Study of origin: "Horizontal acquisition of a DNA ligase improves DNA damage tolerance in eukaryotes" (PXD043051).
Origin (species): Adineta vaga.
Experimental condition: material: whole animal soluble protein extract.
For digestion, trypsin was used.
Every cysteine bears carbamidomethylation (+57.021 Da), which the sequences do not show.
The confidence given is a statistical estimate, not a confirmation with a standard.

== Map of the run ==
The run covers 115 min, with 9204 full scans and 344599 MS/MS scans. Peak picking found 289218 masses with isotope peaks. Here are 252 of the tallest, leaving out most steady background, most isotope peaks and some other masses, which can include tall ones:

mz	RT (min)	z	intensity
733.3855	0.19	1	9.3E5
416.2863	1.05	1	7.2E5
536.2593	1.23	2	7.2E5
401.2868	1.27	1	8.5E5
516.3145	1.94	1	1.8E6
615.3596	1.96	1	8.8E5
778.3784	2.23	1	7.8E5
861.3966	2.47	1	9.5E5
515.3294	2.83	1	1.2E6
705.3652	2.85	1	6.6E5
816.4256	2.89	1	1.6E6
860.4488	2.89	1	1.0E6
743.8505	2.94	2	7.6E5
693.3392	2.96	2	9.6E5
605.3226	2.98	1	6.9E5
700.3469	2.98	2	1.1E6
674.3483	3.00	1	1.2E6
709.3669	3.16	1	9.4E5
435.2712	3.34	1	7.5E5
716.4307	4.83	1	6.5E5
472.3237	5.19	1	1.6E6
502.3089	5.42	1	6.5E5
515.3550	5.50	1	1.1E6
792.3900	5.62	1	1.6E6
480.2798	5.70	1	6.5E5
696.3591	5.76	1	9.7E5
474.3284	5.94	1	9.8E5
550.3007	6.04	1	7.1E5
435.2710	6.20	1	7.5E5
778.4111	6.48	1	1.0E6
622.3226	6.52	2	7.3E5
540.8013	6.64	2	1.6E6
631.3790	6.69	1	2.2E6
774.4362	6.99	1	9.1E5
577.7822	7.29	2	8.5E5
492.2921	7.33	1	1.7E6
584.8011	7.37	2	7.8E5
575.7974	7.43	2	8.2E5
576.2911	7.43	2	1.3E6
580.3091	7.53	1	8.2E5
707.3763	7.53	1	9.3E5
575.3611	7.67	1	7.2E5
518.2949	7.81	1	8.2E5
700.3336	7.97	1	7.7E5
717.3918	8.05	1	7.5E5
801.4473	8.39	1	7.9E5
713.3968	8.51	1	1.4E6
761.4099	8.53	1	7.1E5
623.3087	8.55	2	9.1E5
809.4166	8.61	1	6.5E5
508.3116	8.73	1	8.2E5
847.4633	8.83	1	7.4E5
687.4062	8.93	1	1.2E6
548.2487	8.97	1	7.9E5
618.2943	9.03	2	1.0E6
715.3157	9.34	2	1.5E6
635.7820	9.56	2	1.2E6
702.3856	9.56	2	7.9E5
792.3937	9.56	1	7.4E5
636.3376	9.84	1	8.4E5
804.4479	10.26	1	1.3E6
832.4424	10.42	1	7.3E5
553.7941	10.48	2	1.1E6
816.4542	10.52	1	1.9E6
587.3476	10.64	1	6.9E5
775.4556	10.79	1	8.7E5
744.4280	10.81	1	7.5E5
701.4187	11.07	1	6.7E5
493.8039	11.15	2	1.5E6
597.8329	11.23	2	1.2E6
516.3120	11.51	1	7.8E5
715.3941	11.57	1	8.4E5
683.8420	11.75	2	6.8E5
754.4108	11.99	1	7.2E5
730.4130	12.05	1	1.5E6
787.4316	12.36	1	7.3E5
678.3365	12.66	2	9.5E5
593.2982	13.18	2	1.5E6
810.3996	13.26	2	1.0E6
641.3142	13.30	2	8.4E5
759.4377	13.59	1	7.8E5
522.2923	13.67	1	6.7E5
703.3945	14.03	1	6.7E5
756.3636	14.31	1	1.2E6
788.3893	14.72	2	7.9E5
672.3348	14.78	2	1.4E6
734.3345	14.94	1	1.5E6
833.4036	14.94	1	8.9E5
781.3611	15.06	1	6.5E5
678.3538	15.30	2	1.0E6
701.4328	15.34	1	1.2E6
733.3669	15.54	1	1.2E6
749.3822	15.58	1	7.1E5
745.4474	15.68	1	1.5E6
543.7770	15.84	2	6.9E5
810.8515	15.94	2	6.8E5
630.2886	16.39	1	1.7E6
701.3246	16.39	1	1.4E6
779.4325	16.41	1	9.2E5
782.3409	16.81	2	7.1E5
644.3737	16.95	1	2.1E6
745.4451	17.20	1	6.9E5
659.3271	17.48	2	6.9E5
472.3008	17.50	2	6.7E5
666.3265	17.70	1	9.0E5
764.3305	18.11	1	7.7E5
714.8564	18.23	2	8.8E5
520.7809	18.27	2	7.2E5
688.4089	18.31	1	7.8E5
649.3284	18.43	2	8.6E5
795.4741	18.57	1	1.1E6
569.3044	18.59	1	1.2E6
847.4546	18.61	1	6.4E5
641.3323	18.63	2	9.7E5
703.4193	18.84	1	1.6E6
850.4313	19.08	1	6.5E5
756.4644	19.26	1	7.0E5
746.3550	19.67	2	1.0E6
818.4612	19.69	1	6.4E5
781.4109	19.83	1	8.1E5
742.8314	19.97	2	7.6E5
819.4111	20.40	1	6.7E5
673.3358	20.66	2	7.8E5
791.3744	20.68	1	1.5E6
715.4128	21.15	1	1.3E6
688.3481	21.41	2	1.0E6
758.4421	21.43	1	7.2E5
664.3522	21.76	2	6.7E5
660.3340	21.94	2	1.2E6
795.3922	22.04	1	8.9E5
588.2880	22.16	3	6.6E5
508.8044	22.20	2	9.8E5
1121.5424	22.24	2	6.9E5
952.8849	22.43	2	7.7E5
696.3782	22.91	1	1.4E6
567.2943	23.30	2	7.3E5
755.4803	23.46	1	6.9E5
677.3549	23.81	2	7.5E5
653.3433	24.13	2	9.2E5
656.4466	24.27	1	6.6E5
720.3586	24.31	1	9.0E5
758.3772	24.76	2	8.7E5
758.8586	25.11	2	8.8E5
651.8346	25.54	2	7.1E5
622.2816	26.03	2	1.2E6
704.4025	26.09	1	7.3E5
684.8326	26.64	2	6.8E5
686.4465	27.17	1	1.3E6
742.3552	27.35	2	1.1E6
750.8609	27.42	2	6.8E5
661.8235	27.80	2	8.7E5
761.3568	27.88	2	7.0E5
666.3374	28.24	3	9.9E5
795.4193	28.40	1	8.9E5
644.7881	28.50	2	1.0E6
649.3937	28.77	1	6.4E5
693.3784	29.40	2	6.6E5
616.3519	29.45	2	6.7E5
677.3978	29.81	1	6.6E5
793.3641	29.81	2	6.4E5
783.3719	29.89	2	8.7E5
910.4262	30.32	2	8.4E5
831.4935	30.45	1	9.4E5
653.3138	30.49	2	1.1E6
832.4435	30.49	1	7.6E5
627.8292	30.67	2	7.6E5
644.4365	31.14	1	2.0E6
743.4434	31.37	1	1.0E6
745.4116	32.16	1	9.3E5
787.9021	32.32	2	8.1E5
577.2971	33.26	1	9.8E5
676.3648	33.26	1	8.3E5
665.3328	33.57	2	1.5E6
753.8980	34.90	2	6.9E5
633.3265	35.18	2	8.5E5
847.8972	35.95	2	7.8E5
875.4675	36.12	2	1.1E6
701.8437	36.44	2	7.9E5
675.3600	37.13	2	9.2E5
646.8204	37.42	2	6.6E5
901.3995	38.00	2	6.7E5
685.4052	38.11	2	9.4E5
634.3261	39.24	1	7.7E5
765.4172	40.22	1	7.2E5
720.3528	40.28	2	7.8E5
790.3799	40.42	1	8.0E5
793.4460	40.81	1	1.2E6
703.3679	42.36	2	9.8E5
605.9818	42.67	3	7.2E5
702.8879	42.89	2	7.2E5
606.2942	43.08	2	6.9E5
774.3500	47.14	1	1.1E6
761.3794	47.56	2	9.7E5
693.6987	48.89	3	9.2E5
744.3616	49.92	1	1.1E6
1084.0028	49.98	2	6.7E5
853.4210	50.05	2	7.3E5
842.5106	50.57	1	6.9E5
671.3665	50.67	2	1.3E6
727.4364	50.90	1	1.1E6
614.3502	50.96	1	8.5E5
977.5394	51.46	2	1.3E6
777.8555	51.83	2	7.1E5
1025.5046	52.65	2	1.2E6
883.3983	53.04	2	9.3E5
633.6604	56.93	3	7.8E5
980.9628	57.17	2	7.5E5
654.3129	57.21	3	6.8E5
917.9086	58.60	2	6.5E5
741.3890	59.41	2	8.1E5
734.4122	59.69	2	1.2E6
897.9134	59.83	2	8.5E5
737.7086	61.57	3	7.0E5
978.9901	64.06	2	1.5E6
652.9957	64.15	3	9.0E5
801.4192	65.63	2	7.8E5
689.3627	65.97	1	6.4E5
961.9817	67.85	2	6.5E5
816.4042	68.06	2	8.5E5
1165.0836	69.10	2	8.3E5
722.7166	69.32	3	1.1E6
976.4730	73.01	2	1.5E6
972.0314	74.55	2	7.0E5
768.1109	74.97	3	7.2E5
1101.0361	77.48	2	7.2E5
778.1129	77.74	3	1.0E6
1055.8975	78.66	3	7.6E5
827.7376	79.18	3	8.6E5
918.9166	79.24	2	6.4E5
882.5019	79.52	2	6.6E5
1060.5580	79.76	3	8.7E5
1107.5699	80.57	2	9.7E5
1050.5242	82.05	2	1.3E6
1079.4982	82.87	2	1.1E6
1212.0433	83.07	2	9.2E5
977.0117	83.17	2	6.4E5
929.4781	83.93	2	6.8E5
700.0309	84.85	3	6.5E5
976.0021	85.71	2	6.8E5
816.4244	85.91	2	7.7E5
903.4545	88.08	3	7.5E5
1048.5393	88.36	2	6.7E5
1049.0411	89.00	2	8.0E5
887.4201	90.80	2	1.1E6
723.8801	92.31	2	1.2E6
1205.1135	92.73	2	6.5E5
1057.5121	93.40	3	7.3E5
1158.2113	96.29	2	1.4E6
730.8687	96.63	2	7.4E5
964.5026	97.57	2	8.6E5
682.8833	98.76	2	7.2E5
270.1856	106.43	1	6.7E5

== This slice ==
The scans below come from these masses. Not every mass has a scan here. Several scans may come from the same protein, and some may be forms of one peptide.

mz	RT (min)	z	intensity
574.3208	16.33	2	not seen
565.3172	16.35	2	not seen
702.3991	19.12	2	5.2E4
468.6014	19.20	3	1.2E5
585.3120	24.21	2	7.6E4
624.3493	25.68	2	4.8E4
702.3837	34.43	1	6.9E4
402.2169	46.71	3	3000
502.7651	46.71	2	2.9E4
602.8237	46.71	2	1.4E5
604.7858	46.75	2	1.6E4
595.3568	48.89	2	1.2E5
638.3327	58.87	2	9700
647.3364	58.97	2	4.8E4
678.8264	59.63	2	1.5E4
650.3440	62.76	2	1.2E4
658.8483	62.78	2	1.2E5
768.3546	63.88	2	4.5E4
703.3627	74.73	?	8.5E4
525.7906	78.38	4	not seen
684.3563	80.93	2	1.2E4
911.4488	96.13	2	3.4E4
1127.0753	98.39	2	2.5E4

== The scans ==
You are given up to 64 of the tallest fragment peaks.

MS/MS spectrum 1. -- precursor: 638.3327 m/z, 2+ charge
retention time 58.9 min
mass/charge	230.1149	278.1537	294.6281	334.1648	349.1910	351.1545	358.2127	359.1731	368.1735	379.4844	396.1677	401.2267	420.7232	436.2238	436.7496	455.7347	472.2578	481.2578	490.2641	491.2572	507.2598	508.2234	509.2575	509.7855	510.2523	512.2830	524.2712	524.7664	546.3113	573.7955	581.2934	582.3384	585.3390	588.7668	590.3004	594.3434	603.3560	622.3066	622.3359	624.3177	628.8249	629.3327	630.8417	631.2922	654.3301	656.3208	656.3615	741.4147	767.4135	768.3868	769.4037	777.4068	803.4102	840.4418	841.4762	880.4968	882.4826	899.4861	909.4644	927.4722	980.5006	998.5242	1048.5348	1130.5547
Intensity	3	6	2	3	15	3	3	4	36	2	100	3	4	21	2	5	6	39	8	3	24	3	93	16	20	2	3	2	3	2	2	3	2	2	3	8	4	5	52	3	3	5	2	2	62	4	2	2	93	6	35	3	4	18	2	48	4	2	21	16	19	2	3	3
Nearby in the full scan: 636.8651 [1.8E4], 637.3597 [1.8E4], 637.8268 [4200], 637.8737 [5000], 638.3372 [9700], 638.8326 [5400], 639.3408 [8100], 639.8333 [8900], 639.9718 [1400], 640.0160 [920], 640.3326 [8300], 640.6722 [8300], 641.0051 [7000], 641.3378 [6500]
Putative peptide: (pyro)-EFHIIFASAMK [more likely than not]
From: Uncharacterized protein (EDS130_LOCUS42558, A0A815T2S5, Adineta ricciae), if the peptide is right
Fragment annotation: 230.1149 -> int(ASA), 278.1537 -> y2, 349.1910 -> y3, 368.1735 -> a3, 396.1677 -> b3, 420.7232 -> b7^2+, 436.2238 -> y4, 507.2598 -> y5, 594.3434 -> a5, 622.3359 -> b5, 629.3327 -> p-H2O^2+, 654.3301 -> y6, 741.4147 -> a6, 767.4135 -> y7, 769.4037 -> b6, 840.4418 -> b7, 880.4968 -> y8, 909.4644 -> b8-H2O, 927.4722 -> b8, 980.5006 -> b9-H2O

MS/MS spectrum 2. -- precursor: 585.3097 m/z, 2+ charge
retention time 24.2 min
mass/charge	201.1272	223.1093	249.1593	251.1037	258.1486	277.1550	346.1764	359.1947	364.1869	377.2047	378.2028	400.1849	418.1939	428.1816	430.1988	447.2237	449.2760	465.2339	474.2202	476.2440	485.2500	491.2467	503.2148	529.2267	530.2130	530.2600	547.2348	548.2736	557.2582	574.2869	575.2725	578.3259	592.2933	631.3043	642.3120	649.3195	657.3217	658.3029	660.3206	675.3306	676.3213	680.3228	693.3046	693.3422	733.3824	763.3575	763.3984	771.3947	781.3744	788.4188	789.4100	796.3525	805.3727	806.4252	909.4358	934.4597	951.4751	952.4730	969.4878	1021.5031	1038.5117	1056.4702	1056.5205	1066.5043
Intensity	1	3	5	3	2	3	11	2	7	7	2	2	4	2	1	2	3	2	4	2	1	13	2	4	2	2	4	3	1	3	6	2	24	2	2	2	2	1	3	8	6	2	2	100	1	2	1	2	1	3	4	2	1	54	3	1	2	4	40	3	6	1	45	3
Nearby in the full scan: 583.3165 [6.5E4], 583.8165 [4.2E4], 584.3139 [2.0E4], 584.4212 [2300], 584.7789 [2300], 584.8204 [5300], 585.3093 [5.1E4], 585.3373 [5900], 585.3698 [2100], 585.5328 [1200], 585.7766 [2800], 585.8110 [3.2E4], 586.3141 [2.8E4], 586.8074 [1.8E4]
Putative peptide: ISYITTNTEK [almost certain]
From: a variant or close relative of Uncharacterized protein (EDS130_LOCUS42558, A0A815T2S5, Adineta ricciae)
Fragment annotation: 201.1272 -> b2, 223.1093 -> int(SY-CO), 249.1593 -> int(YI-CO), 251.1037 -> int(SY), 258.1486 -> y2-H2O, 277.1550 -> int(YI), 346.1764 -> b3-H2O, 359.1947 -> y3-H2O, 364.1869 -> b3, 377.2047 -> y3, 378.2028 -> int(YIT), 418.1939 -> int(TTNT), 465.2339 -> int(SYIT), 474.2202 -> y4-NH3, 476.2440 -> y8-H2O^2+, 485.2500 -> y8^2+, 491.2467 -> y4, 574.2869 -> y5-H2O, 575.2725 -> y5-NH3, 578.3259 -> b5, 592.2933 -> y5, 675.3306 -> y6-H2O, 676.3213 -> y6-NH3, 693.3422 -> y6, 788.4188 -> y7-H2O, 789.4100 -> y7-NH3, 806.4252 -> y7, 951.4751 -> y8-H2O, 952.4730 -> y8-NH3, 969.4878 -> y8, 1038.5117 -> y9-H2O, 1056.5205 -> y9

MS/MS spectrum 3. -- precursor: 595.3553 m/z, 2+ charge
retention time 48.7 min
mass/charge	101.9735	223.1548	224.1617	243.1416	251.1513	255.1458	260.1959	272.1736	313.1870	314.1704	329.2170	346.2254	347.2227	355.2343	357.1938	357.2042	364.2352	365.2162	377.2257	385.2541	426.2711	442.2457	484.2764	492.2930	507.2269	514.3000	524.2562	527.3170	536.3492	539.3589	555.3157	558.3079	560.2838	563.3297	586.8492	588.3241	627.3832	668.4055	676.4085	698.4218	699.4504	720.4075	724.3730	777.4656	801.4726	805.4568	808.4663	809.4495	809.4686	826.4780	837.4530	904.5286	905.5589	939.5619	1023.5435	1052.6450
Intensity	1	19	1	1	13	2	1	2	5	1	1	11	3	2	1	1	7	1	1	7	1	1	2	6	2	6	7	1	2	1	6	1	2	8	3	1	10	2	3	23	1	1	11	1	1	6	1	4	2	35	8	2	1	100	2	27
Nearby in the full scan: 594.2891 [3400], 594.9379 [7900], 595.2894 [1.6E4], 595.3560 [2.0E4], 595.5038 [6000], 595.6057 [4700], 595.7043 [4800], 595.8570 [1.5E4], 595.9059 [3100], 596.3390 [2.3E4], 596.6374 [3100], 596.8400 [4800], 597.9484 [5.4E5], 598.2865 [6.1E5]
Putative peptide: HILQALEIPR [almost certain]
From: Uncharacterized protein (EDS130_LOCUS42558, A0A815T2S5, Adineta ricciae)
Fragment annotation: 223.1548 -> a2, 251.1513 -> b2, 255.1458 -> y2-NH3, 272.1736 -> y2, 313.1870 -> int(LQA), 314.1704 -> int(ALE), 346.2254 -> b3-H2O, 355.2343 -> int(ILQ), 364.2352 -> b3, 385.2541 -> y3, 426.2711 -> int(ILQA), 492.2930 -> b4, 514.3000 -> y4, 563.3297 -> b5, 586.8492 -> p-NH3^2+, 627.3832 -> y5, 676.4085 -> b6, 698.4218 -> y6, 777.4656 -> a7, 805.4568 -> b7, 808.4663 -> y7-H2O, 809.4495 -> y7-NH3, 826.4780 -> y7, 939.5619 -> y8, 1052.6450 -> y9

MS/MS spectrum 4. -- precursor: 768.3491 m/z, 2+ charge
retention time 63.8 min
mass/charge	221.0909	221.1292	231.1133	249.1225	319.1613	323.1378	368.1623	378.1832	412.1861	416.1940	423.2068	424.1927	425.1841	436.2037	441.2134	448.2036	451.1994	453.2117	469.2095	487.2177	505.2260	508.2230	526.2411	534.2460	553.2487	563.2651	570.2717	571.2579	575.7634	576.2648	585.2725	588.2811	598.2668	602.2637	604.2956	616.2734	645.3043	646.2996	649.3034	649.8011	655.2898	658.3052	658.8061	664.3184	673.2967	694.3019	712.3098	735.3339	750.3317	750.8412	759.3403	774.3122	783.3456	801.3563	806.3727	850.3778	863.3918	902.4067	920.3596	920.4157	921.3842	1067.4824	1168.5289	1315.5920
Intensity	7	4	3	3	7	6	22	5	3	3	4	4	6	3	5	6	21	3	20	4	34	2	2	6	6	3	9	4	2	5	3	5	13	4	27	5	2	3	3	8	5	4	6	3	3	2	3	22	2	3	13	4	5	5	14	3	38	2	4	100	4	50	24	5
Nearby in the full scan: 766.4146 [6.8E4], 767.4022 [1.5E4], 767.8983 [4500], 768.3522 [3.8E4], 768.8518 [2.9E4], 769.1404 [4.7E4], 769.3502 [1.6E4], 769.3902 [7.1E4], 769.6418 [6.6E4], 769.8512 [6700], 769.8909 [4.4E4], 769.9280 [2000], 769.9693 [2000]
Putative peptide: GYFTFGGAMVGEGDK [almost certain]
From: Uncharacterized protein (EDS130_LOCUS42558, A0A815T2S5, Adineta ricciae)
Fragment annotation: 221.0909 -> b2, 221.1292 -> int(FT-CO), 231.1133 -> int(FT-H2O), 249.1225 -> int(FT), 319.1613 -> y3, 368.1623 -> b3, 412.1861 -> int(YFT), 441.2134 -> a4, 448.2036 -> y4, 451.1994 -> b4-H2O, 453.2117 -> int(FTFG), 469.2095 -> b4, 487.2177 -> y5-H2O, 505.2260 -> y5, 534.2460 -> y11^2+, 575.7634 -> y12-H2O^2+, 588.2811 -> a5, 598.2668 -> b5-H2O, 604.2956 -> y6, 616.2734 -> b5, 645.3043 -> a6, 649.3034 -> y13-H2O^2+, 655.2898 -> b6-H2O, 658.3052 -> y13^2+, 658.8061 -> y13^2+ M+1, 673.2967 -> b6, 712.3098 -> b7-H2O, 735.3339 -> y7, 759.3403 -> p-H2O^2+, 783.3456 -> b8-H2O, 801.3563 -> b8, 806.3727 -> y8, 863.3918 -> y9, 902.4067 -> y10-H2O, 920.4157 -> y10, 1067.4824 -> y11, 1168.5289 -> y12, 1315.5920 -> y13

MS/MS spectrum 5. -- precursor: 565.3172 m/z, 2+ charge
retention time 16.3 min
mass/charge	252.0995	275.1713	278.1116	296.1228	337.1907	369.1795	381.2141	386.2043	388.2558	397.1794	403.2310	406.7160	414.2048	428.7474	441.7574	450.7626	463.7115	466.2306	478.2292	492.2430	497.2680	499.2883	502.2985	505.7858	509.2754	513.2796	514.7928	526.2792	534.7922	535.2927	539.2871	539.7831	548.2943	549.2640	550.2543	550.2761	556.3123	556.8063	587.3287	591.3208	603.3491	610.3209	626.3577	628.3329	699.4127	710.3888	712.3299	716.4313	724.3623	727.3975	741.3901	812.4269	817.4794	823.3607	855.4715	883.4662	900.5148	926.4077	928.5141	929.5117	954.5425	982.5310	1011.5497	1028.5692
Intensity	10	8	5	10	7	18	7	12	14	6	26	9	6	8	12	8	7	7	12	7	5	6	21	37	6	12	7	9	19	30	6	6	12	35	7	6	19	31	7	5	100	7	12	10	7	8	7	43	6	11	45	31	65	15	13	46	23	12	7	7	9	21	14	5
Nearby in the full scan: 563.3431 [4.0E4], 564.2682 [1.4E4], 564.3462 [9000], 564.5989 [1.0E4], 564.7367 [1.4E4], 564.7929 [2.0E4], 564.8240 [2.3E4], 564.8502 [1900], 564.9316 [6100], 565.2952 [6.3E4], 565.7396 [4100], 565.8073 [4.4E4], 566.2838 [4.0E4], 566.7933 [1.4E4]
Putative peptide: TQT(-h2o)TITVQGAK [highly likely]
From: Uncharacterized protein (EDS130_LOCUS42558, A0A815T2S5, Adineta ricciae)
Fragment annotation: 275.1713 -> y3, 296.1228 -> b3-NH3, 386.2043 -> y4-NH3, 397.1794 -> b4-NH3, 403.2310 -> y4, 414.2048 -> b4, 441.7574 -> y9-H2O^2+, 450.7626 -> y9^2+, 502.2985 -> y5, 505.7858 -> y10-H2O^2+, 509.2754 -> b5-H2O, 514.7928 -> y10^2+, 556.3123 -> p-H2O^2+, 556.8063 -> p-NH3^2+, 603.3491 -> y6, 610.3209 -> b6-H2O, 628.3329 -> b6, 699.4127 -> y7-NH3, 716.4313 -> y7, 727.3975 -> b7, 817.4794 -> y8, 855.4715 -> b8, 900.5148 -> y9, 1011.5497 -> y10-NH3, 1028.5692 -> y10

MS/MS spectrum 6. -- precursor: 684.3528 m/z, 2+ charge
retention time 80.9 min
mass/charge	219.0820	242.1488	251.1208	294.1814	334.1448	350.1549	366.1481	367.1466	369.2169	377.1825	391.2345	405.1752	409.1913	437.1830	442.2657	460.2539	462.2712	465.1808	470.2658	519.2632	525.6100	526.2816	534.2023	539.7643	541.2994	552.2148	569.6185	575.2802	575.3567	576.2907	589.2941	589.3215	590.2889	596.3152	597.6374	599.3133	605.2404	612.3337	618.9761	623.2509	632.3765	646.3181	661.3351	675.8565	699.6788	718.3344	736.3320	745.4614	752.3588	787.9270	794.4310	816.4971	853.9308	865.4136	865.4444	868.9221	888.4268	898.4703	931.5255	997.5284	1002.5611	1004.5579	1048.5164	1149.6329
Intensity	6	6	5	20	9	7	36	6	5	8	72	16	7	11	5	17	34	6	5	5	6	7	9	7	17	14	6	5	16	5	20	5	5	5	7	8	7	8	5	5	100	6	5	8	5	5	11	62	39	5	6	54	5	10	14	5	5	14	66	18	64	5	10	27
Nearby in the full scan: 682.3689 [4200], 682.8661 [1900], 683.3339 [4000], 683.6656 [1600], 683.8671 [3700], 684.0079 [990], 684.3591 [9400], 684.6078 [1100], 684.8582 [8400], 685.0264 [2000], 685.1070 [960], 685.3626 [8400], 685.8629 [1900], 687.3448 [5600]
Putative peptide: SMFADAIGLAPFK [highly likely] / SMFADALGLAPFK [less likely]
The sequence fits with Ile and with Leu.
From: Uncharacterized protein (EDS130_LOCUS42558, A0A815T2S5, Adineta ricciae)
Fragment annotation under the best match: 219.0820 -> b2, 242.1488 -> int(AIG), 294.1814 -> y2, 350.1549 -> int(MFA), 366.1481 -> b3, 391.2345 -> y3, 405.1752 -> int(FADA), 409.1913 -> a4, 437.1830 -> b4, 462.2712 -> y4, 465.1808 -> int(MFAD), 534.2023 -> b5-H2O, 552.2148 -> b5, 575.3567 -> y5, 605.2404 -> b6-H2O, 623.2509 -> b6, 632.3765 -> y6, 736.3320 -> b7, 745.4614 -> y7, 816.4971 -> y8, 888.4268 -> b9-H2O, 931.5255 -> y9, 1002.5611 -> y10, 1149.6329 -> y11

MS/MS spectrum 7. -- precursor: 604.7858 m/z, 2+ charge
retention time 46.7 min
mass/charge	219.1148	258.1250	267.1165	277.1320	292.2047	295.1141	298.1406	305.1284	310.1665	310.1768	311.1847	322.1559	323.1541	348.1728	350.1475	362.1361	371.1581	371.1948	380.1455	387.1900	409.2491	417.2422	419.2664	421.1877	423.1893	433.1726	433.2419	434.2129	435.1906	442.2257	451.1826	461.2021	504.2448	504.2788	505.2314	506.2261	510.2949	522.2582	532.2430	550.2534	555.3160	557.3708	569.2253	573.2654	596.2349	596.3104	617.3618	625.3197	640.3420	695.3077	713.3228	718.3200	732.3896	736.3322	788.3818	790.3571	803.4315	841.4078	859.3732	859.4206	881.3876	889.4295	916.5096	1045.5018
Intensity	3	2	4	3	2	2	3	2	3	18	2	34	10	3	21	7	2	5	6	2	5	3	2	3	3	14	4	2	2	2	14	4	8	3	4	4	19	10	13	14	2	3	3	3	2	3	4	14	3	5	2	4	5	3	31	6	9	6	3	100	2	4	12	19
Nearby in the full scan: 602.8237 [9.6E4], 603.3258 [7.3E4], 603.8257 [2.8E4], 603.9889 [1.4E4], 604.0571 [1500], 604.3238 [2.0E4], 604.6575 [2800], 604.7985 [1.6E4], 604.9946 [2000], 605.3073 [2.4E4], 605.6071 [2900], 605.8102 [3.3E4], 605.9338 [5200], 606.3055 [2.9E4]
Putative peptide: YWAYDTVYK [almost certain]
From: Uncharacterized protein (EDS130_LOCUS42558, A0A815T2S5, Adineta ricciae)
Fragment annotation: 258.1250 -> int(WA), 310.1768 -> y2, 322.1559 -> a2, 350.1475 -> b2, 362.1361 -> int(YDT-H2O), 380.1455 -> int(YDT), 409.2491 -> y3, 421.1877 -> b3, 451.1826 -> int(AYDT), 510.2949 -> y4, 625.3197 -> y5, 788.3818 -> y6, 841.4078 -> y7-H2O, 859.4206 -> y7, 881.3876 -> b7-H2O, 1045.5018 -> y8

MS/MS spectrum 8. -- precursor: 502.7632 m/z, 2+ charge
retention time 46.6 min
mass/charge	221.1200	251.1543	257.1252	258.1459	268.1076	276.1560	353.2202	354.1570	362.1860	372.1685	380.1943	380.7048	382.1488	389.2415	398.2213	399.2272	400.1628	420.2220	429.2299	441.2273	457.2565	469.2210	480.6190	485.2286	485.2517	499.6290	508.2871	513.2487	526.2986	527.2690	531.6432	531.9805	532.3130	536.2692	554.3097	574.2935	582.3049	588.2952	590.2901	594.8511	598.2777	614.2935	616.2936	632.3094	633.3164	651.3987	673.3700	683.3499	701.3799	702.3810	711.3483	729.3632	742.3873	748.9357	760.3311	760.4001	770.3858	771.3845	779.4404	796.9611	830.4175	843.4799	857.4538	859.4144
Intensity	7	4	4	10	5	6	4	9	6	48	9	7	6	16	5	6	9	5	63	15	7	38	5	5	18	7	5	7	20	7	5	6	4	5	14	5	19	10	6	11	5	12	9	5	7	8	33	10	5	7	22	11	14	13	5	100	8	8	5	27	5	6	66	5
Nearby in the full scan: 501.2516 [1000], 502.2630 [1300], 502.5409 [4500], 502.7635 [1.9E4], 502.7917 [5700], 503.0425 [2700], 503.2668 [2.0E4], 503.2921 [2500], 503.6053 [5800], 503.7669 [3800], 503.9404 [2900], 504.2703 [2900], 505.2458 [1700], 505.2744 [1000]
Putative peptide: FPSFHIEK [almost certain]
From: Uncharacterized protein (EDS130_LOCUS42558, A0A815T2S5, Adineta ricciae)
Fragment annotation: 258.1459 -> y2-H2O, 276.1560 -> y2, 354.1570 -> int(SFH-H2O), 362.1860 -> int(HIE-H2O), 372.1685 -> int(SFH), 380.1943 -> int(HIE), 380.7048 -> y6^2+, 389.2415 -> y3, 398.2213 -> int(FHI), 420.2220 -> y7-H2O^2+, 429.2299 -> y7^2+, 469.2210 -> int(PSFH), 485.2517 -> int(SFHI), 508.2871 -> y4-H2O, 526.2986 -> y4, 582.3049 -> int(PSFHI), 588.2952 -> a5, 598.2777 -> b5-H2O, 616.2936 -> b5, 673.3700 -> y5, 701.3799 -> a6, 711.3483 -> int(PSFHIE), 729.3632 -> b6, 742.3873 -> y6-H2O, 760.4001 -> y6, 857.4538 -> y7

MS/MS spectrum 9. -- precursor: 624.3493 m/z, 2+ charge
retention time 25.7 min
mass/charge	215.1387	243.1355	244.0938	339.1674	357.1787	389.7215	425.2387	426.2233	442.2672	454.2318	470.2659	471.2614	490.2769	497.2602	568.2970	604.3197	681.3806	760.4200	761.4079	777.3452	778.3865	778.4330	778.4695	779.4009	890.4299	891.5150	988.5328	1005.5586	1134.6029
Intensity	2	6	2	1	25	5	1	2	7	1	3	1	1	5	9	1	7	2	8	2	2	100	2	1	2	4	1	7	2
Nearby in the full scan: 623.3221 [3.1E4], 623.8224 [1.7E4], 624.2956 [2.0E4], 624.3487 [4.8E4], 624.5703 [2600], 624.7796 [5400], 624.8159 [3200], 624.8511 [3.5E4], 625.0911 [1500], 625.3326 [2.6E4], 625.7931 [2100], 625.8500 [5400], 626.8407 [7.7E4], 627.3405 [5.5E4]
Putative peptide: LENIPLAAHNR [more likely than not] / LENIPIAAHNR [less likely]
The sequence fits with Ile and with Leu.
From: Uncharacterized protein (EDS130_LOCUS42558, A0A815T2S5, Adineta ricciae)
Fragment annotation under the best match: 215.1387 -> a2, 243.1355 -> b2, 244.0938 -> int(EN), 339.1674 -> b3-H2O, 357.1787 -> b3, 389.7215 -> y7^2+, 426.2233 -> y3, 442.2672 -> a4, 454.2318 -> int(ENIP), 470.2659 -> b4, 471.2614 -> b9-H2O^2+, 490.2769 -> int(PLAAH), 497.2602 -> y4, 568.2970 -> y5, 604.3197 -> int(PLAAHN), 681.3806 -> y6, 761.4079 -> y7-NH3, 778.4330 -> y7, 891.5150 -> y8, 988.5328 -> y9-NH3, 1005.5586 -> y9, 1134.6029 -> y10

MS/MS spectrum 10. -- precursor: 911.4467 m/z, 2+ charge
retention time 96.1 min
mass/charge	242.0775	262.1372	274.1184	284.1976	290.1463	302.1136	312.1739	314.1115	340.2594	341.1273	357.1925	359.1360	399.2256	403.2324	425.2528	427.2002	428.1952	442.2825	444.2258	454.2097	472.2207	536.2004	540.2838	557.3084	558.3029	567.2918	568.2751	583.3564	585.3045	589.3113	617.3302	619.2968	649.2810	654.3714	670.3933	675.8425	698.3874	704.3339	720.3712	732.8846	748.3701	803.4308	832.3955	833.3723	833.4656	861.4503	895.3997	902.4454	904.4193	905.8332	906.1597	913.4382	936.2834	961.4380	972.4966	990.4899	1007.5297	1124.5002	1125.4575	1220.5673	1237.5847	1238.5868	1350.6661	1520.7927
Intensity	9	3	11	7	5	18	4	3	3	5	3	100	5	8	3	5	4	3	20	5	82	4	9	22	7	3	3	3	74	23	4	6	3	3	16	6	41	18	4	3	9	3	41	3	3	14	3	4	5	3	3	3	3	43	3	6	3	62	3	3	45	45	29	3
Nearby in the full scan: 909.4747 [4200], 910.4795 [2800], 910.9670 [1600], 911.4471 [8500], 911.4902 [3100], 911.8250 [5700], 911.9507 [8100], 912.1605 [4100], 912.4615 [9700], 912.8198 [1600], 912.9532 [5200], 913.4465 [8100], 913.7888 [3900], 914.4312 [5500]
Putative peptide: DWGLILYEQDWLDR [almost certain]
From: a variant or close relative of Uncharacterized protein (EDS130_LOCUS42558, A0A815T2S5, Adineta ricciae)
Fragment annotation: 274.1184 -> a2, 284.1976 -> int(GLI), 290.1463 -> y2, 302.1136 -> b2, 340.2594 -> int(LIL), 341.1273 -> b3-H2O, 357.1925 -> int(WGL), 359.1360 -> b3, 403.2324 -> y3, 444.2258 -> a4, 454.2097 -> b4-H2O, 472.2207 -> b4, 536.2004 -> int(YEQD), 557.3084 -> a5, 567.2918 -> b5-H2O, 585.3045 -> b5, 589.3113 -> y4, 619.2968 -> y9^2+, 670.3933 -> a6, 675.8425 -> y10^2+, 698.3874 -> b6, 704.3339 -> y5, 832.3955 -> y6, 861.4503 -> b7, 902.4454 -> p-H2O^2+, 961.4380 -> y7, 990.4899 -> b8, 1124.5002 -> y8, 1220.5673 -> y9-NH3, 1237.5847 -> y9, 1238.5868 -> y9 M+1, 1350.6661 -> y10

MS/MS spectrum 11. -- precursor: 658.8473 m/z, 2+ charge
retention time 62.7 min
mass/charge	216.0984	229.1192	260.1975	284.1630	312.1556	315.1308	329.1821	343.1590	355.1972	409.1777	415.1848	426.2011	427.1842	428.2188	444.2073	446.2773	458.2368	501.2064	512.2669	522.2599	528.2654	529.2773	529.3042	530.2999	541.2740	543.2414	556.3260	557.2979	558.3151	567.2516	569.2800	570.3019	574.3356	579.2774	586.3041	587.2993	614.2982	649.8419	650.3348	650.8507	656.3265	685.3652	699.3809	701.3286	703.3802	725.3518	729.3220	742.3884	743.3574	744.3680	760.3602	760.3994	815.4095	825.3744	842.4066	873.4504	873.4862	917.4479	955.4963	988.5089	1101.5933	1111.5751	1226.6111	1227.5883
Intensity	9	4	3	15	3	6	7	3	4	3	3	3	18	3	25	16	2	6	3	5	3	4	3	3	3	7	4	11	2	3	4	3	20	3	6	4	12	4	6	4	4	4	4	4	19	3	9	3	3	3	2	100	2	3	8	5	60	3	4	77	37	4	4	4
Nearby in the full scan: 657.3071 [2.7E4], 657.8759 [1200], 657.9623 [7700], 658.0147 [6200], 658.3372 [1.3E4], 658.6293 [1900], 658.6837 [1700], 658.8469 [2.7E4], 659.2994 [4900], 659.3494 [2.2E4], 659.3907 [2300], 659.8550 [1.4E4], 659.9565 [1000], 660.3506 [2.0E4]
Putative peptide: TNIDIGEQWLK [almost certain]
From: Uncharacterized protein (EDS130_LOCUS42558, A0A815T2S5, Adineta ricciae)
Fragment annotation: 216.0984 -> b2, 229.1192 -> int(ID), 260.1975 -> y2, 312.1556 -> b3-NH3, 315.1308 -> int(GEQ), 329.1821 -> b3, 343.1590 -> int(NID), 415.1848 -> int(DIGE), 426.2011 -> b4-H2O, 427.1842 -> b4-NH3, 444.2073 -> b4, 446.2773 -> y3, 501.2064 -> int(GEQW), 556.3260 -> y4-H2O, 557.2979 -> b5, 574.3356 -> y4, 649.8419 -> p-H2O^2+, 650.3348 -> p-NH3^2+, 685.3652 -> y5-H2O, 703.3802 -> y5, 725.3518 -> b7-H2O, 742.3884 -> y6-H2O, 743.3574 -> b7, 760.3994 -> y6, 873.4862 -> y7, 988.5089 -> y8, 1101.5933 -> y9

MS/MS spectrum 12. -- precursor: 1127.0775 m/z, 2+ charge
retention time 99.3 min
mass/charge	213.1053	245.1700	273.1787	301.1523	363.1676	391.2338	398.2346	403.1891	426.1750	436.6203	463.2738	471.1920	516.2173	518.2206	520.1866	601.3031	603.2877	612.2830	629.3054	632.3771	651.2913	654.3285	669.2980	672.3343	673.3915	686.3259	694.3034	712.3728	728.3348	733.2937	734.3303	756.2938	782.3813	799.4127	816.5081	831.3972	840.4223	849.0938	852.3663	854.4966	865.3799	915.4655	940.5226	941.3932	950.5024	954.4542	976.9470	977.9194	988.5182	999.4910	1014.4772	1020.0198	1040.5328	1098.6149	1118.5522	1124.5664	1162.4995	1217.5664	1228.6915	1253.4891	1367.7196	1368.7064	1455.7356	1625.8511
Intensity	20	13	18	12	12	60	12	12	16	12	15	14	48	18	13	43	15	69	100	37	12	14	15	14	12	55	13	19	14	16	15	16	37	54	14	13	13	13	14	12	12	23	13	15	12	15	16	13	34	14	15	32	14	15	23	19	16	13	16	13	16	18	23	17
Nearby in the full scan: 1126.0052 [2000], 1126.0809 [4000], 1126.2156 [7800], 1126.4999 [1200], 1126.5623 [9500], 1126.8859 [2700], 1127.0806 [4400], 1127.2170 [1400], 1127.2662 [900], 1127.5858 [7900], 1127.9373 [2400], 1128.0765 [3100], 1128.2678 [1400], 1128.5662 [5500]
Relative to scan 6, this peptide measures about 885.45 Da heavier. The peaks in common include scan 6's y3, y6 and y8.
Putative peptide: SQWNIGISSMFADAIGLAPFK [highly likely]
From: Uncharacterized protein (EDS130_LOCUS42558, A0A815T2S5, Adineta ricciae)
Fragment annotation: 391.2338 -> y3, 516.2173 -> b4, 612.2830 -> b5-NH3, 629.3054 -> b5, 632.3771 -> y6, 669.2980 -> b6-NH3, 686.3259 -> b6, 782.3813 -> b7-NH3, 799.4127 -> b7, 816.5081 -> y8, 1118.5522 -> p-NH3^2+, 1367.7196 -> y13

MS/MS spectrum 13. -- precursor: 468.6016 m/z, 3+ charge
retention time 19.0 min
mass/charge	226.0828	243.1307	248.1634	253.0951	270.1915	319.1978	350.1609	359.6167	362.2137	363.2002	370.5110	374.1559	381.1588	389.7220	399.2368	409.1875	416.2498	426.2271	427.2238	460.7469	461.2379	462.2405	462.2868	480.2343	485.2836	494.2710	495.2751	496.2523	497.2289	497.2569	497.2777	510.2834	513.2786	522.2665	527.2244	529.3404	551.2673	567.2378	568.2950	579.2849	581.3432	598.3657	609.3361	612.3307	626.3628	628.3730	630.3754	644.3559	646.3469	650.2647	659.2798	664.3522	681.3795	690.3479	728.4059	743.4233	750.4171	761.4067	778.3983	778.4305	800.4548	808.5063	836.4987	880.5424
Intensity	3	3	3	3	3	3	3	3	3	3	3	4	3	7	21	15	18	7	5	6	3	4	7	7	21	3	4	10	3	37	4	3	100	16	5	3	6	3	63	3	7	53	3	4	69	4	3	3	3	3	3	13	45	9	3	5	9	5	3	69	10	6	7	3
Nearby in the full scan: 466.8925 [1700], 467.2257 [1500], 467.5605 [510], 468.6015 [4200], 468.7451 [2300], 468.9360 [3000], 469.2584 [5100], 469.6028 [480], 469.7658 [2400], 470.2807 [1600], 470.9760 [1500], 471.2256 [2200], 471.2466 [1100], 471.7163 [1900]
Putative peptide: RLENIPLAAHNR [more likely than not] / RLENIPIAAHNR [less likely]
The sequence fits with Ile and with Leu.
From: Uncharacterized protein (EDS130_LOCUS42558, A0A815T2S5, Adineta ricciae)
Fragment annotation under the best match: 270.1915 -> b2, 362.2137 -> b6^2+, 389.7220 -> y7^2+, 399.2368 -> b3, 409.1875 -> y3-NH3, 426.2271 -> y3, 480.2343 -> y4-NH3, 485.2836 -> a4, 495.2751 -> b4-H2O, 496.2523 -> b4-NH3, 497.2569 -> y4, 513.2786 -> b4, 551.2673 -> y5-NH3, 568.2950 -> y5, 598.3657 -> a5, 609.3361 -> b5-NH3, 626.3628 -> b5, 664.3522 -> y6-NH3, 681.3795 -> y6, 761.4067 -> y7-NH3, 778.4305 -> y7, 808.5063 -> a7, 836.4987 -> b7

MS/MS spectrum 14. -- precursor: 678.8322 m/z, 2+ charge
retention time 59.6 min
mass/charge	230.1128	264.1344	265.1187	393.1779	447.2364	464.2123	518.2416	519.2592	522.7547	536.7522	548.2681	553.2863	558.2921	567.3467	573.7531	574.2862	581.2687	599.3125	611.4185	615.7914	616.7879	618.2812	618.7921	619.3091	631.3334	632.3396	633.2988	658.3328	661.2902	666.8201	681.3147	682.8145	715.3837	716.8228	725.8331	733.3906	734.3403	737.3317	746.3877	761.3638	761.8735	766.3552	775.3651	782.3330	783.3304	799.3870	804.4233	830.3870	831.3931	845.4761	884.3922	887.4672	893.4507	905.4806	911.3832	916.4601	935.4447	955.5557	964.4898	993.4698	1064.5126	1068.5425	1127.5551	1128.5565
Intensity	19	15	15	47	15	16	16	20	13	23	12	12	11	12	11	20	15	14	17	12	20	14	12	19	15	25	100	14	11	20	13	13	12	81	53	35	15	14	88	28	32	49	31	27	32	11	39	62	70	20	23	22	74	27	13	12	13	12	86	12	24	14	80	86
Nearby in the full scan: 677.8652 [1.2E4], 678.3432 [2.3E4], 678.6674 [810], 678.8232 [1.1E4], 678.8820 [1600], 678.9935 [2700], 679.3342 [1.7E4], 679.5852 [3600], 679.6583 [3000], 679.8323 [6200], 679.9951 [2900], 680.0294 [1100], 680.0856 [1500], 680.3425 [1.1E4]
Putative peptide: TQYAFLGEWNK [almost certain]
From: a variant or close relative of Uncharacterized protein (EDS130_LOCUS42558, A0A815T2S5, Adineta ricciae)
Fragment annotation: 230.1128 -> b2, 393.1779 -> b3, 447.2364 -> y3, 464.2123 -> b4, 619.3091 -> y10-H2O^2+, 633.2988 -> y5, 746.3877 -> y6, 893.4507 -> y7, 964.4898 -> y8, 1127.5551 -> y9, 1128.5565 -> y9 M+1
Another precursor seems to contribute: AEAHFEIHHYAGSVPYTATGWLEK (4+), giving 632.3396 -> y5, 733.3906 -> y6, 804.4233 -> y7, 1068.5425 -> y9

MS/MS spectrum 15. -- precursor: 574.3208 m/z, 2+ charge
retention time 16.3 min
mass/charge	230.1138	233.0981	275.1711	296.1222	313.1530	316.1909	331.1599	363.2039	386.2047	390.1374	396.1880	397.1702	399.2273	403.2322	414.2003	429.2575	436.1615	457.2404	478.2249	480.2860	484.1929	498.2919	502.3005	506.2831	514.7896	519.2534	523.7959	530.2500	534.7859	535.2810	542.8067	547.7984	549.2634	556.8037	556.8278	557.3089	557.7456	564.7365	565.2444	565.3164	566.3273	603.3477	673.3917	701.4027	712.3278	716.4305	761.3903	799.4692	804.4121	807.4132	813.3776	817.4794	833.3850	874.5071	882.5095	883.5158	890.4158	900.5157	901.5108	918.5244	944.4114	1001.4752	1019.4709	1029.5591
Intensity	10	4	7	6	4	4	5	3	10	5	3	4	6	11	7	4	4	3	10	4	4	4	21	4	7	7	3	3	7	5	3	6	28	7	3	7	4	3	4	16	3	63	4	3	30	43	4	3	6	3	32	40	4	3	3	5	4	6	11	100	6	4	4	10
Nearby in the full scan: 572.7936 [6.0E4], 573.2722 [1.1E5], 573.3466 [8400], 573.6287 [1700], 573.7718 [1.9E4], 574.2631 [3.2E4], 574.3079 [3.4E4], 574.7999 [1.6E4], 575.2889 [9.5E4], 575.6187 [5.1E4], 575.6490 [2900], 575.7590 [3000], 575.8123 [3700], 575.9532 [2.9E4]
Against scan 5, the neutral mass is about 18.01 Da heavier. Recurring here: that scan's y3, y4, y5, y6, y7 and y8. Moved by the same mass, divided by the ion's charge: scan 5's y9 to 918.5244, y10^2+ to 523.7959.
Putative peptide: TQTTITVQGAK [almost certain]
From: Uncharacterized protein (EDS130_LOCUS42558, A0A815T2S5, Adineta ricciae)
Fragment annotation: 230.1138 -> b2, 275.1711 -> y3, 313.1530 -> b3-H2O, 331.1599 -> b3, 386.2047 -> y4-NH3, 403.2322 -> y4, 414.2003 -> b4-H2O, 502.3005 -> y5, 514.7896 -> y10-H2O^2+, 523.7959 -> y10^2+, 565.3164 -> p-H2O^2+, 603.3477 -> y6, 716.4305 -> y7, 799.4692 -> y8-H2O, 817.4794 -> y8, 900.5157 -> y9-H2O, 901.5108 -> y9-NH3, 918.5244 -> y9, 1029.5591 -> y10-NH3

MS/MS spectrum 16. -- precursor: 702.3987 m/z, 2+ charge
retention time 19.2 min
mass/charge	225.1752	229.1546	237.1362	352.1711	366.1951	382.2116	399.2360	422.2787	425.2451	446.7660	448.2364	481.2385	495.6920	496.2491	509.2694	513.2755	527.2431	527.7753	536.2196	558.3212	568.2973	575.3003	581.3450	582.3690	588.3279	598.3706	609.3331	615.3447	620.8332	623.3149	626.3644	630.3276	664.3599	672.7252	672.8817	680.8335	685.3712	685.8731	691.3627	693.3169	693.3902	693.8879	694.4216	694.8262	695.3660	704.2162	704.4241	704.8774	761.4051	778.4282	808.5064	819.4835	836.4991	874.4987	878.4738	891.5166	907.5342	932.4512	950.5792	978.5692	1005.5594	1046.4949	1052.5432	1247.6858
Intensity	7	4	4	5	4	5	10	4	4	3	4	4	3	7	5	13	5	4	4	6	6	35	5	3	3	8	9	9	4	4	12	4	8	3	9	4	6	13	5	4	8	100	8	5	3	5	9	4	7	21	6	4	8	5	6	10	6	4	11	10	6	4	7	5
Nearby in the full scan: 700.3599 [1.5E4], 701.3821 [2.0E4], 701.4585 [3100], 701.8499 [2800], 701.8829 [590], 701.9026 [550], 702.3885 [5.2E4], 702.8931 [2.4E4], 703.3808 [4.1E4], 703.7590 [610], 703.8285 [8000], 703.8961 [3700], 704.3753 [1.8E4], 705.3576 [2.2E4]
Putative peptide: RLENIPLAAHNR [more likely than not] / RLENIPIAAHNR [less likely]
The sequence fits with Ile and with Leu.
From: Uncharacterized protein (EDS130_LOCUS42558, A0A815T2S5, Adineta ricciae)
Fragment annotation under the best match: 382.2116 -> b3-NH3, 399.2360 -> b3, 496.2491 -> b4-NH3, 513.2755 -> b4, 558.3212 -> b10^2+, 568.2973 -> y5, 598.3706 -> a5, 609.3331 -> b5-NH3, 615.3447 -> b11^2+, 626.3644 -> b5, 664.3599 -> y6-NH3, 693.3902 -> p-H2O^2+, 693.8879 -> p-NH3^2+, 761.4051 -> y7-NH3, 778.4282 -> y7, 808.5064 -> a7, 819.4835 -> b7-NH3, 836.4991 -> b7, 874.4987 -> y8-NH3, 891.5166 -> y8, 907.5342 -> b8, 950.5792 -> a9, 978.5692 -> b9, 1005.5594 -> y9, 1247.6858 -> y11

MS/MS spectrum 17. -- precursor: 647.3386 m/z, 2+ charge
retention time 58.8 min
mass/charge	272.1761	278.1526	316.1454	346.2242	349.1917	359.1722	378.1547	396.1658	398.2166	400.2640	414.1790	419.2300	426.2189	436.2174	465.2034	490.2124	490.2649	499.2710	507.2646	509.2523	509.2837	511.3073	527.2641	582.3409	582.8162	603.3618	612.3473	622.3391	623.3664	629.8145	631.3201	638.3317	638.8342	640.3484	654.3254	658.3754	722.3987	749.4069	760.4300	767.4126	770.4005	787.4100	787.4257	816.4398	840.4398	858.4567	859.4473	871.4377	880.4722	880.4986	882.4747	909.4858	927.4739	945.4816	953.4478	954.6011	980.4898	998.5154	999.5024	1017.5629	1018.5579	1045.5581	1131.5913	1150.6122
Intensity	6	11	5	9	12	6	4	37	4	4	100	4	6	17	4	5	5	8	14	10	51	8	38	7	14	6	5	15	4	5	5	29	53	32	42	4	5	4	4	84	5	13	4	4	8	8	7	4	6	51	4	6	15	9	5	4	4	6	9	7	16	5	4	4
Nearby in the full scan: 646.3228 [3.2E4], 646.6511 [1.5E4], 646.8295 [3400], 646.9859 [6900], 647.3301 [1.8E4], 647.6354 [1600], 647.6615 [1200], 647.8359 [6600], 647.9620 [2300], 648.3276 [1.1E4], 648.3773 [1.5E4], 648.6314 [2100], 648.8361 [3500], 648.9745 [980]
Putative peptide: EFHIIFASAMK [almost certain]
From: Uncharacterized protein (EDS130_LOCUS42558, A0A815T2S5, Adineta ricciae)
Fragment annotation: 278.1526 -> y2, 349.1917 -> y3, 396.1658 -> b3-H2O, 414.1790 -> b3, 419.2300 -> int(IFAS), 436.2174 -> y4, 499.2710 -> a4, 507.2646 -> y5, 509.2523 -> b4-H2O, 509.2837 -> y9^2+, 511.3073 -> int(FHII), 527.2641 -> b4, 582.8162 -> y10^2+, 622.3391 -> b5-H2O, 638.3317 -> p-H2O^2+, 638.8342 -> p-NH3^2+, 640.3484 -> b5, 654.3254 -> y6, 749.4069 -> y7-H2O, 767.4126 -> y7, 787.4100 -> b6, 840.4398 -> b7-H2O, 858.4567 -> b7, 880.4986 -> y8, 927.4739 -> b8-H2O, 945.4816 -> b8, 998.5154 -> b9-H2O, 1017.5629 -> y9

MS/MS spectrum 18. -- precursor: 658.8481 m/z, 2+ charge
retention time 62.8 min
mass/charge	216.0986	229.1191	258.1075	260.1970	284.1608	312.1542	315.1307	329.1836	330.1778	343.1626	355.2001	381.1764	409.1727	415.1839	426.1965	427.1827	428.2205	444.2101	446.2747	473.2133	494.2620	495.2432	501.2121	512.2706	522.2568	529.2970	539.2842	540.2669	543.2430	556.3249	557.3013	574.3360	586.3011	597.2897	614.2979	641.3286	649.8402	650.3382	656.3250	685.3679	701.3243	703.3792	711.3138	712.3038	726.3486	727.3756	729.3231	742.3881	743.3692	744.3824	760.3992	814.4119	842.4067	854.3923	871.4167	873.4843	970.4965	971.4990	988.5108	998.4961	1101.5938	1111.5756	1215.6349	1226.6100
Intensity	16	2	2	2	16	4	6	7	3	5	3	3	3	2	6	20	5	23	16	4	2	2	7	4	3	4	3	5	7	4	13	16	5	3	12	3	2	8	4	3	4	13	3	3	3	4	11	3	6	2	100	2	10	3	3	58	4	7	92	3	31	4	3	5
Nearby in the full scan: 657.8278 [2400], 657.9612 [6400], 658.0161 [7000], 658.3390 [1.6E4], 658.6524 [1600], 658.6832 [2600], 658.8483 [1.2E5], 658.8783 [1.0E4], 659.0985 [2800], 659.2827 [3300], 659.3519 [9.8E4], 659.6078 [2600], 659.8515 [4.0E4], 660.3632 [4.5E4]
Same precursor as scan 11 and at about the same time. Recurring here: that scan's y2, y3, y4, y5, y6, y7, y8 and y9.
Putative peptide: TNIDIGEQWLK [almost certain]
From: Uncharacterized protein (EDS130_LOCUS42558, A0A815T2S5, Adineta ricciae)
Fragment annotation: 216.0986 -> b2, 229.1191 -> int(ID), 258.1075 -> int(EQ), 260.1970 -> y2, 312.1542 -> b3-NH3, 315.1307 -> int(GEQ), 329.1836 -> b3, 343.1626 -> int(NID), 415.1839 -> int(DIGE), 426.1965 -> b4-H2O, 427.1827 -> b4-NH3, 444.2101 -> b4, 446.2747 -> y3, 501.2121 -> int(GEQW), 539.2842 -> b5-H2O, 540.2669 -> b5-NH3, 556.3249 -> y4-H2O, 574.3360 -> y4, 597.2897 -> b6-NH3, 649.8402 -> p-H2O^2+, 650.3382 -> p-NH3^2+, 685.3679 -> y5-H2O, 703.3792 -> y5, 742.3881 -> y6-H2O, 760.3992 -> y6, 854.3923 -> b8-NH3, 871.4167 -> b8, 873.4843 -> y7, 970.4965 -> y8-H2O, 988.5108 -> y8, 1101.5938 -> y9, 1215.6349 -> y10

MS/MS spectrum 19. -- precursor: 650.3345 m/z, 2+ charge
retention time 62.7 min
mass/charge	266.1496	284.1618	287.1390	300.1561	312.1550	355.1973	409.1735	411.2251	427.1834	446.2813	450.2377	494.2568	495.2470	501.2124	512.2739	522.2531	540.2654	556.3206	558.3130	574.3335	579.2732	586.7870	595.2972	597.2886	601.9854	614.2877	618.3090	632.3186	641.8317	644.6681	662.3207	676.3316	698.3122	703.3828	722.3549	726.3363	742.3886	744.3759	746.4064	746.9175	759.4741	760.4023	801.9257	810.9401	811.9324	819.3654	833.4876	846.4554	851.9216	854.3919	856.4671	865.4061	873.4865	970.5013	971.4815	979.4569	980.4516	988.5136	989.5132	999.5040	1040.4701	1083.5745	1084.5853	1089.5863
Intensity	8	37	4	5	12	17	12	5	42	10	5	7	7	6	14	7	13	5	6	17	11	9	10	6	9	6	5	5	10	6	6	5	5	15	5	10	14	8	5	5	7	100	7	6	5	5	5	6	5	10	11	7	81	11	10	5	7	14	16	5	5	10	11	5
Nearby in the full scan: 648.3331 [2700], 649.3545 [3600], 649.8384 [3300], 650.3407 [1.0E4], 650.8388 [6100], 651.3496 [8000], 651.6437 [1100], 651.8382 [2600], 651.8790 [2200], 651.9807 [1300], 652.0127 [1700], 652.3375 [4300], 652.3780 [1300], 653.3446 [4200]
Against scan 11, this peptide measures about 17.03 Da lighter. Recurring here: scan 11's y3, y4, y5, y6, y7 and y8. Moved by the same mass: that scan's b3 to 312.1550, b4 to 427.1834, b5 to 540.2654, b7 to 726.3363.
Putative peptide: TN(-nh3)IDIGEQWLK [more likely than not]
From: Uncharacterized protein (EDS130_LOCUS42558, A0A815T2S5, Adineta ricciae), if the peptide is right
Fragment annotation: 284.1618 -> a3, 300.1561 -> int(IGE), 312.1550 -> b3, 409.1735 -> b4-H2O, 427.1834 -> b4, 446.2813 -> y3, 501.2124 -> int(GEQW), 512.2739 -> a5, 522.2531 -> b5-H2O, 540.2654 -> b5, 574.3335 -> y4, 579.2732 -> b6-H2O, 597.2886 -> b6, 703.3828 -> y5, 726.3363 -> b7, 742.3886 -> y6-H2O, 760.4023 -> y6, 854.3919 -> b8, 856.4671 -> y7-NH3, 873.4865 -> y7, 970.5013 -> y8-H2O, 971.4815 -> y8-NH3, 988.5136 -> y8, 989.5132 -> y8 M+1, 1040.4701 -> b9, 1083.5745 -> y9-H2O, 1084.5853 -> y9-NH3

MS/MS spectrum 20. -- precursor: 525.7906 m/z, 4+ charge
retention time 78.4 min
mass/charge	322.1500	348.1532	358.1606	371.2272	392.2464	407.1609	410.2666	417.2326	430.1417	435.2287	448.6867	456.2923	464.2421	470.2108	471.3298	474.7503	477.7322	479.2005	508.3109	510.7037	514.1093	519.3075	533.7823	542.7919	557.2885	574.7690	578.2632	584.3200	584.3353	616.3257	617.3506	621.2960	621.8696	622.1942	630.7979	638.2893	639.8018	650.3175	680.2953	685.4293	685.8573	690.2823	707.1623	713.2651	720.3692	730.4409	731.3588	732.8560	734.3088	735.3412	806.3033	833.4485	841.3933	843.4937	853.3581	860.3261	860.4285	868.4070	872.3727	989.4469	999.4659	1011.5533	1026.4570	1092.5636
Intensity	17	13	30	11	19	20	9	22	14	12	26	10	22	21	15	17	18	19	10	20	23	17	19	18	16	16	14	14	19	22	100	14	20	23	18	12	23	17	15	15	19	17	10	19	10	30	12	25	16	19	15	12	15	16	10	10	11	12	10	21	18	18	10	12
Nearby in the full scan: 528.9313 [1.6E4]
Putative peptide: unassigned

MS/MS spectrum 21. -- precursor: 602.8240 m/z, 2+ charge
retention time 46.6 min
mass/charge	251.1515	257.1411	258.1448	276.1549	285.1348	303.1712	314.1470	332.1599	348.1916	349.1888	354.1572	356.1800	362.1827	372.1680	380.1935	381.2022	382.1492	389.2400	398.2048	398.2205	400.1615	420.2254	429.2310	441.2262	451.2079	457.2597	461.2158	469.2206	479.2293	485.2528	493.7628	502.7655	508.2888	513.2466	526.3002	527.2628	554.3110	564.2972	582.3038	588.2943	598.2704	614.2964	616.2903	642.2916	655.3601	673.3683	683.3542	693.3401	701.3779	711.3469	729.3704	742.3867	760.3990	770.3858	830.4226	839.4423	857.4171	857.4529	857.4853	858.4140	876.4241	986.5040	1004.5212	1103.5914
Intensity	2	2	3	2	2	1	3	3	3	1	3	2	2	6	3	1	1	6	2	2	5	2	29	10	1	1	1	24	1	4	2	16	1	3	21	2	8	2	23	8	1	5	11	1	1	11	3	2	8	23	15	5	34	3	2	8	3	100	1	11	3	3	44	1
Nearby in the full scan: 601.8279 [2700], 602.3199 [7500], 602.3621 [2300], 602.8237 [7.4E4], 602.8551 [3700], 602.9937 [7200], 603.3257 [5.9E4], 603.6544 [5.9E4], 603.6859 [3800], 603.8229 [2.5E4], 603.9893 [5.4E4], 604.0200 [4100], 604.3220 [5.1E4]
Compared with scan 8, this peptide measures about 200.12 Da heavier. The two peak together, so the shorter may have broken off the longer in the ion source. Shared peaks include scan 8's y2, y3, y4, y5, y6, y7 and y7^2+.
Putative peptide: TVFPSFHIEK [almost certain]
From: Uncharacterized protein (EDS130_LOCUS42558, A0A815T2S5, Adineta ricciae)
Fragment annotation: 251.1515 -> int(HI), 257.1411 -> int(FH-CO), 258.1448 -> y2-H2O, 276.1549 -> y2, 285.1348 -> int(FH), 332.1599 -> int(FPS), 348.1916 -> b3, 354.1572 -> int(SFH-H2O), 362.1827 -> int(HIE-H2O), 372.1680 -> int(SFH), 380.1935 -> int(HIE), 389.2400 -> y3, 398.2205 -> int(FHI), 420.2254 -> y7-H2O^2+, 429.2310 -> y7^2+, 469.2206 -> int(PSFH), 479.2293 -> int(FPSF), 485.2528 -> int(SFHI), 493.7628 -> y8-H2O^2+, 502.7655 -> y8^2+, 508.2888 -> y4-H2O, 526.3002 -> y4, 527.2628 -> int(FHIE), 582.3038 -> int(PSFHI), 655.3601 -> y5-H2O, 673.3683 -> y5, 711.3469 -> int(PSFHIE), 742.3867 -> y6-H2O, 760.3990 -> y6, 839.4423 -> y7-H2O, 857.4529 -> y7, 986.5040 -> y8-H2O, 1004.5212 -> y8, 1103.5914 -> y9

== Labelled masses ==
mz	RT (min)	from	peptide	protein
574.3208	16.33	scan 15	TQTTITVQGAK	Uncharacterized protein (A0A815T2S5)
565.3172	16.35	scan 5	TQT(-h2o)TITVQGAK	Uncharacterized protein (A0A815T2S5)
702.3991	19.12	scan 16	RLENIPLAAHNR (I or L uncertain)	Uncharacterized protein (A0A815T2S5)
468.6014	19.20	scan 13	RLENIPLAAHNR (I or L uncertain)	Uncharacterized protein (A0A815T2S5)
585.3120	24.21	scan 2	ISYITTNTEK	a variant or close relative of Uncharacterized protein (A0A815T2S5)
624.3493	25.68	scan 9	LENIPLAAHNR (I or L uncertain)	Uncharacterized protein (A0A815T2S5)
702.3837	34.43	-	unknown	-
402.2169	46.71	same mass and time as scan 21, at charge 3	TVFPSFHIEK	Uncharacterized protein (A0A815T2S5)
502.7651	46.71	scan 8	FPSFHIEK	Uncharacterized protein (A0A815T2S5)
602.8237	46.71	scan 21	TVFPSFHIEK	Uncharacterized protein (A0A815T2S5)
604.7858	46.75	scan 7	YWAYDTVYK	Uncharacterized protein (A0A815T2S5)
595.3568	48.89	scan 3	HILQALEIPR	Uncharacterized protein (A0A815T2S5)
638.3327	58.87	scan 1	(pyro)-EFHIIFASAMK (uncertain)	Uncharacterized protein (A0A815T2S5), if the peptide is right
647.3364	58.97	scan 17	EFHIIFASAMK	Uncharacterized protein (A0A815T2S5)
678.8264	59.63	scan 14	TQYAFLGEWNK	a variant or close relative of Uncharacterized protein (A0A815T2S5)
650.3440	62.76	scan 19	TN(-nh3)IDIGEQWLK (uncertain)	Uncharacterized protein (A0A815T2S5), if the peptide is right
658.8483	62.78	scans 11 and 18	TNIDIGEQWLK	Uncharacterized protein (A0A815T2S5)
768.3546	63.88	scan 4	GYFTFGGAMVGEGDK	Uncharacterized protein (A0A815T2S5)
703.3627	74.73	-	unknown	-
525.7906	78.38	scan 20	unknown	-
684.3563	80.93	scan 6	SMFADAIGLAPFK	Uncharacterized protein (A0A815T2S5)
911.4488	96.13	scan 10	DWGLILYEQDWLDR	a variant or close relative of Uncharacterized protein (A0A815T2S5)
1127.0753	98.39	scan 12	SQWNIGISSMFADAIGLAPFK	Uncharacterized protein (A0A815T2S5)

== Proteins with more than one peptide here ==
- Scans 2, 3, 4, 5, 6, 7, 8, 9, 10, 11, 12, 13, 14, 15, 16, 17, 18 and 21: 15 peptides of Uncharacterized protein (EDS130_LOCUS42558, A0A815T2S5, Adineta ricciae) or of its close relatives. Scans 1 and 19 may belong here too.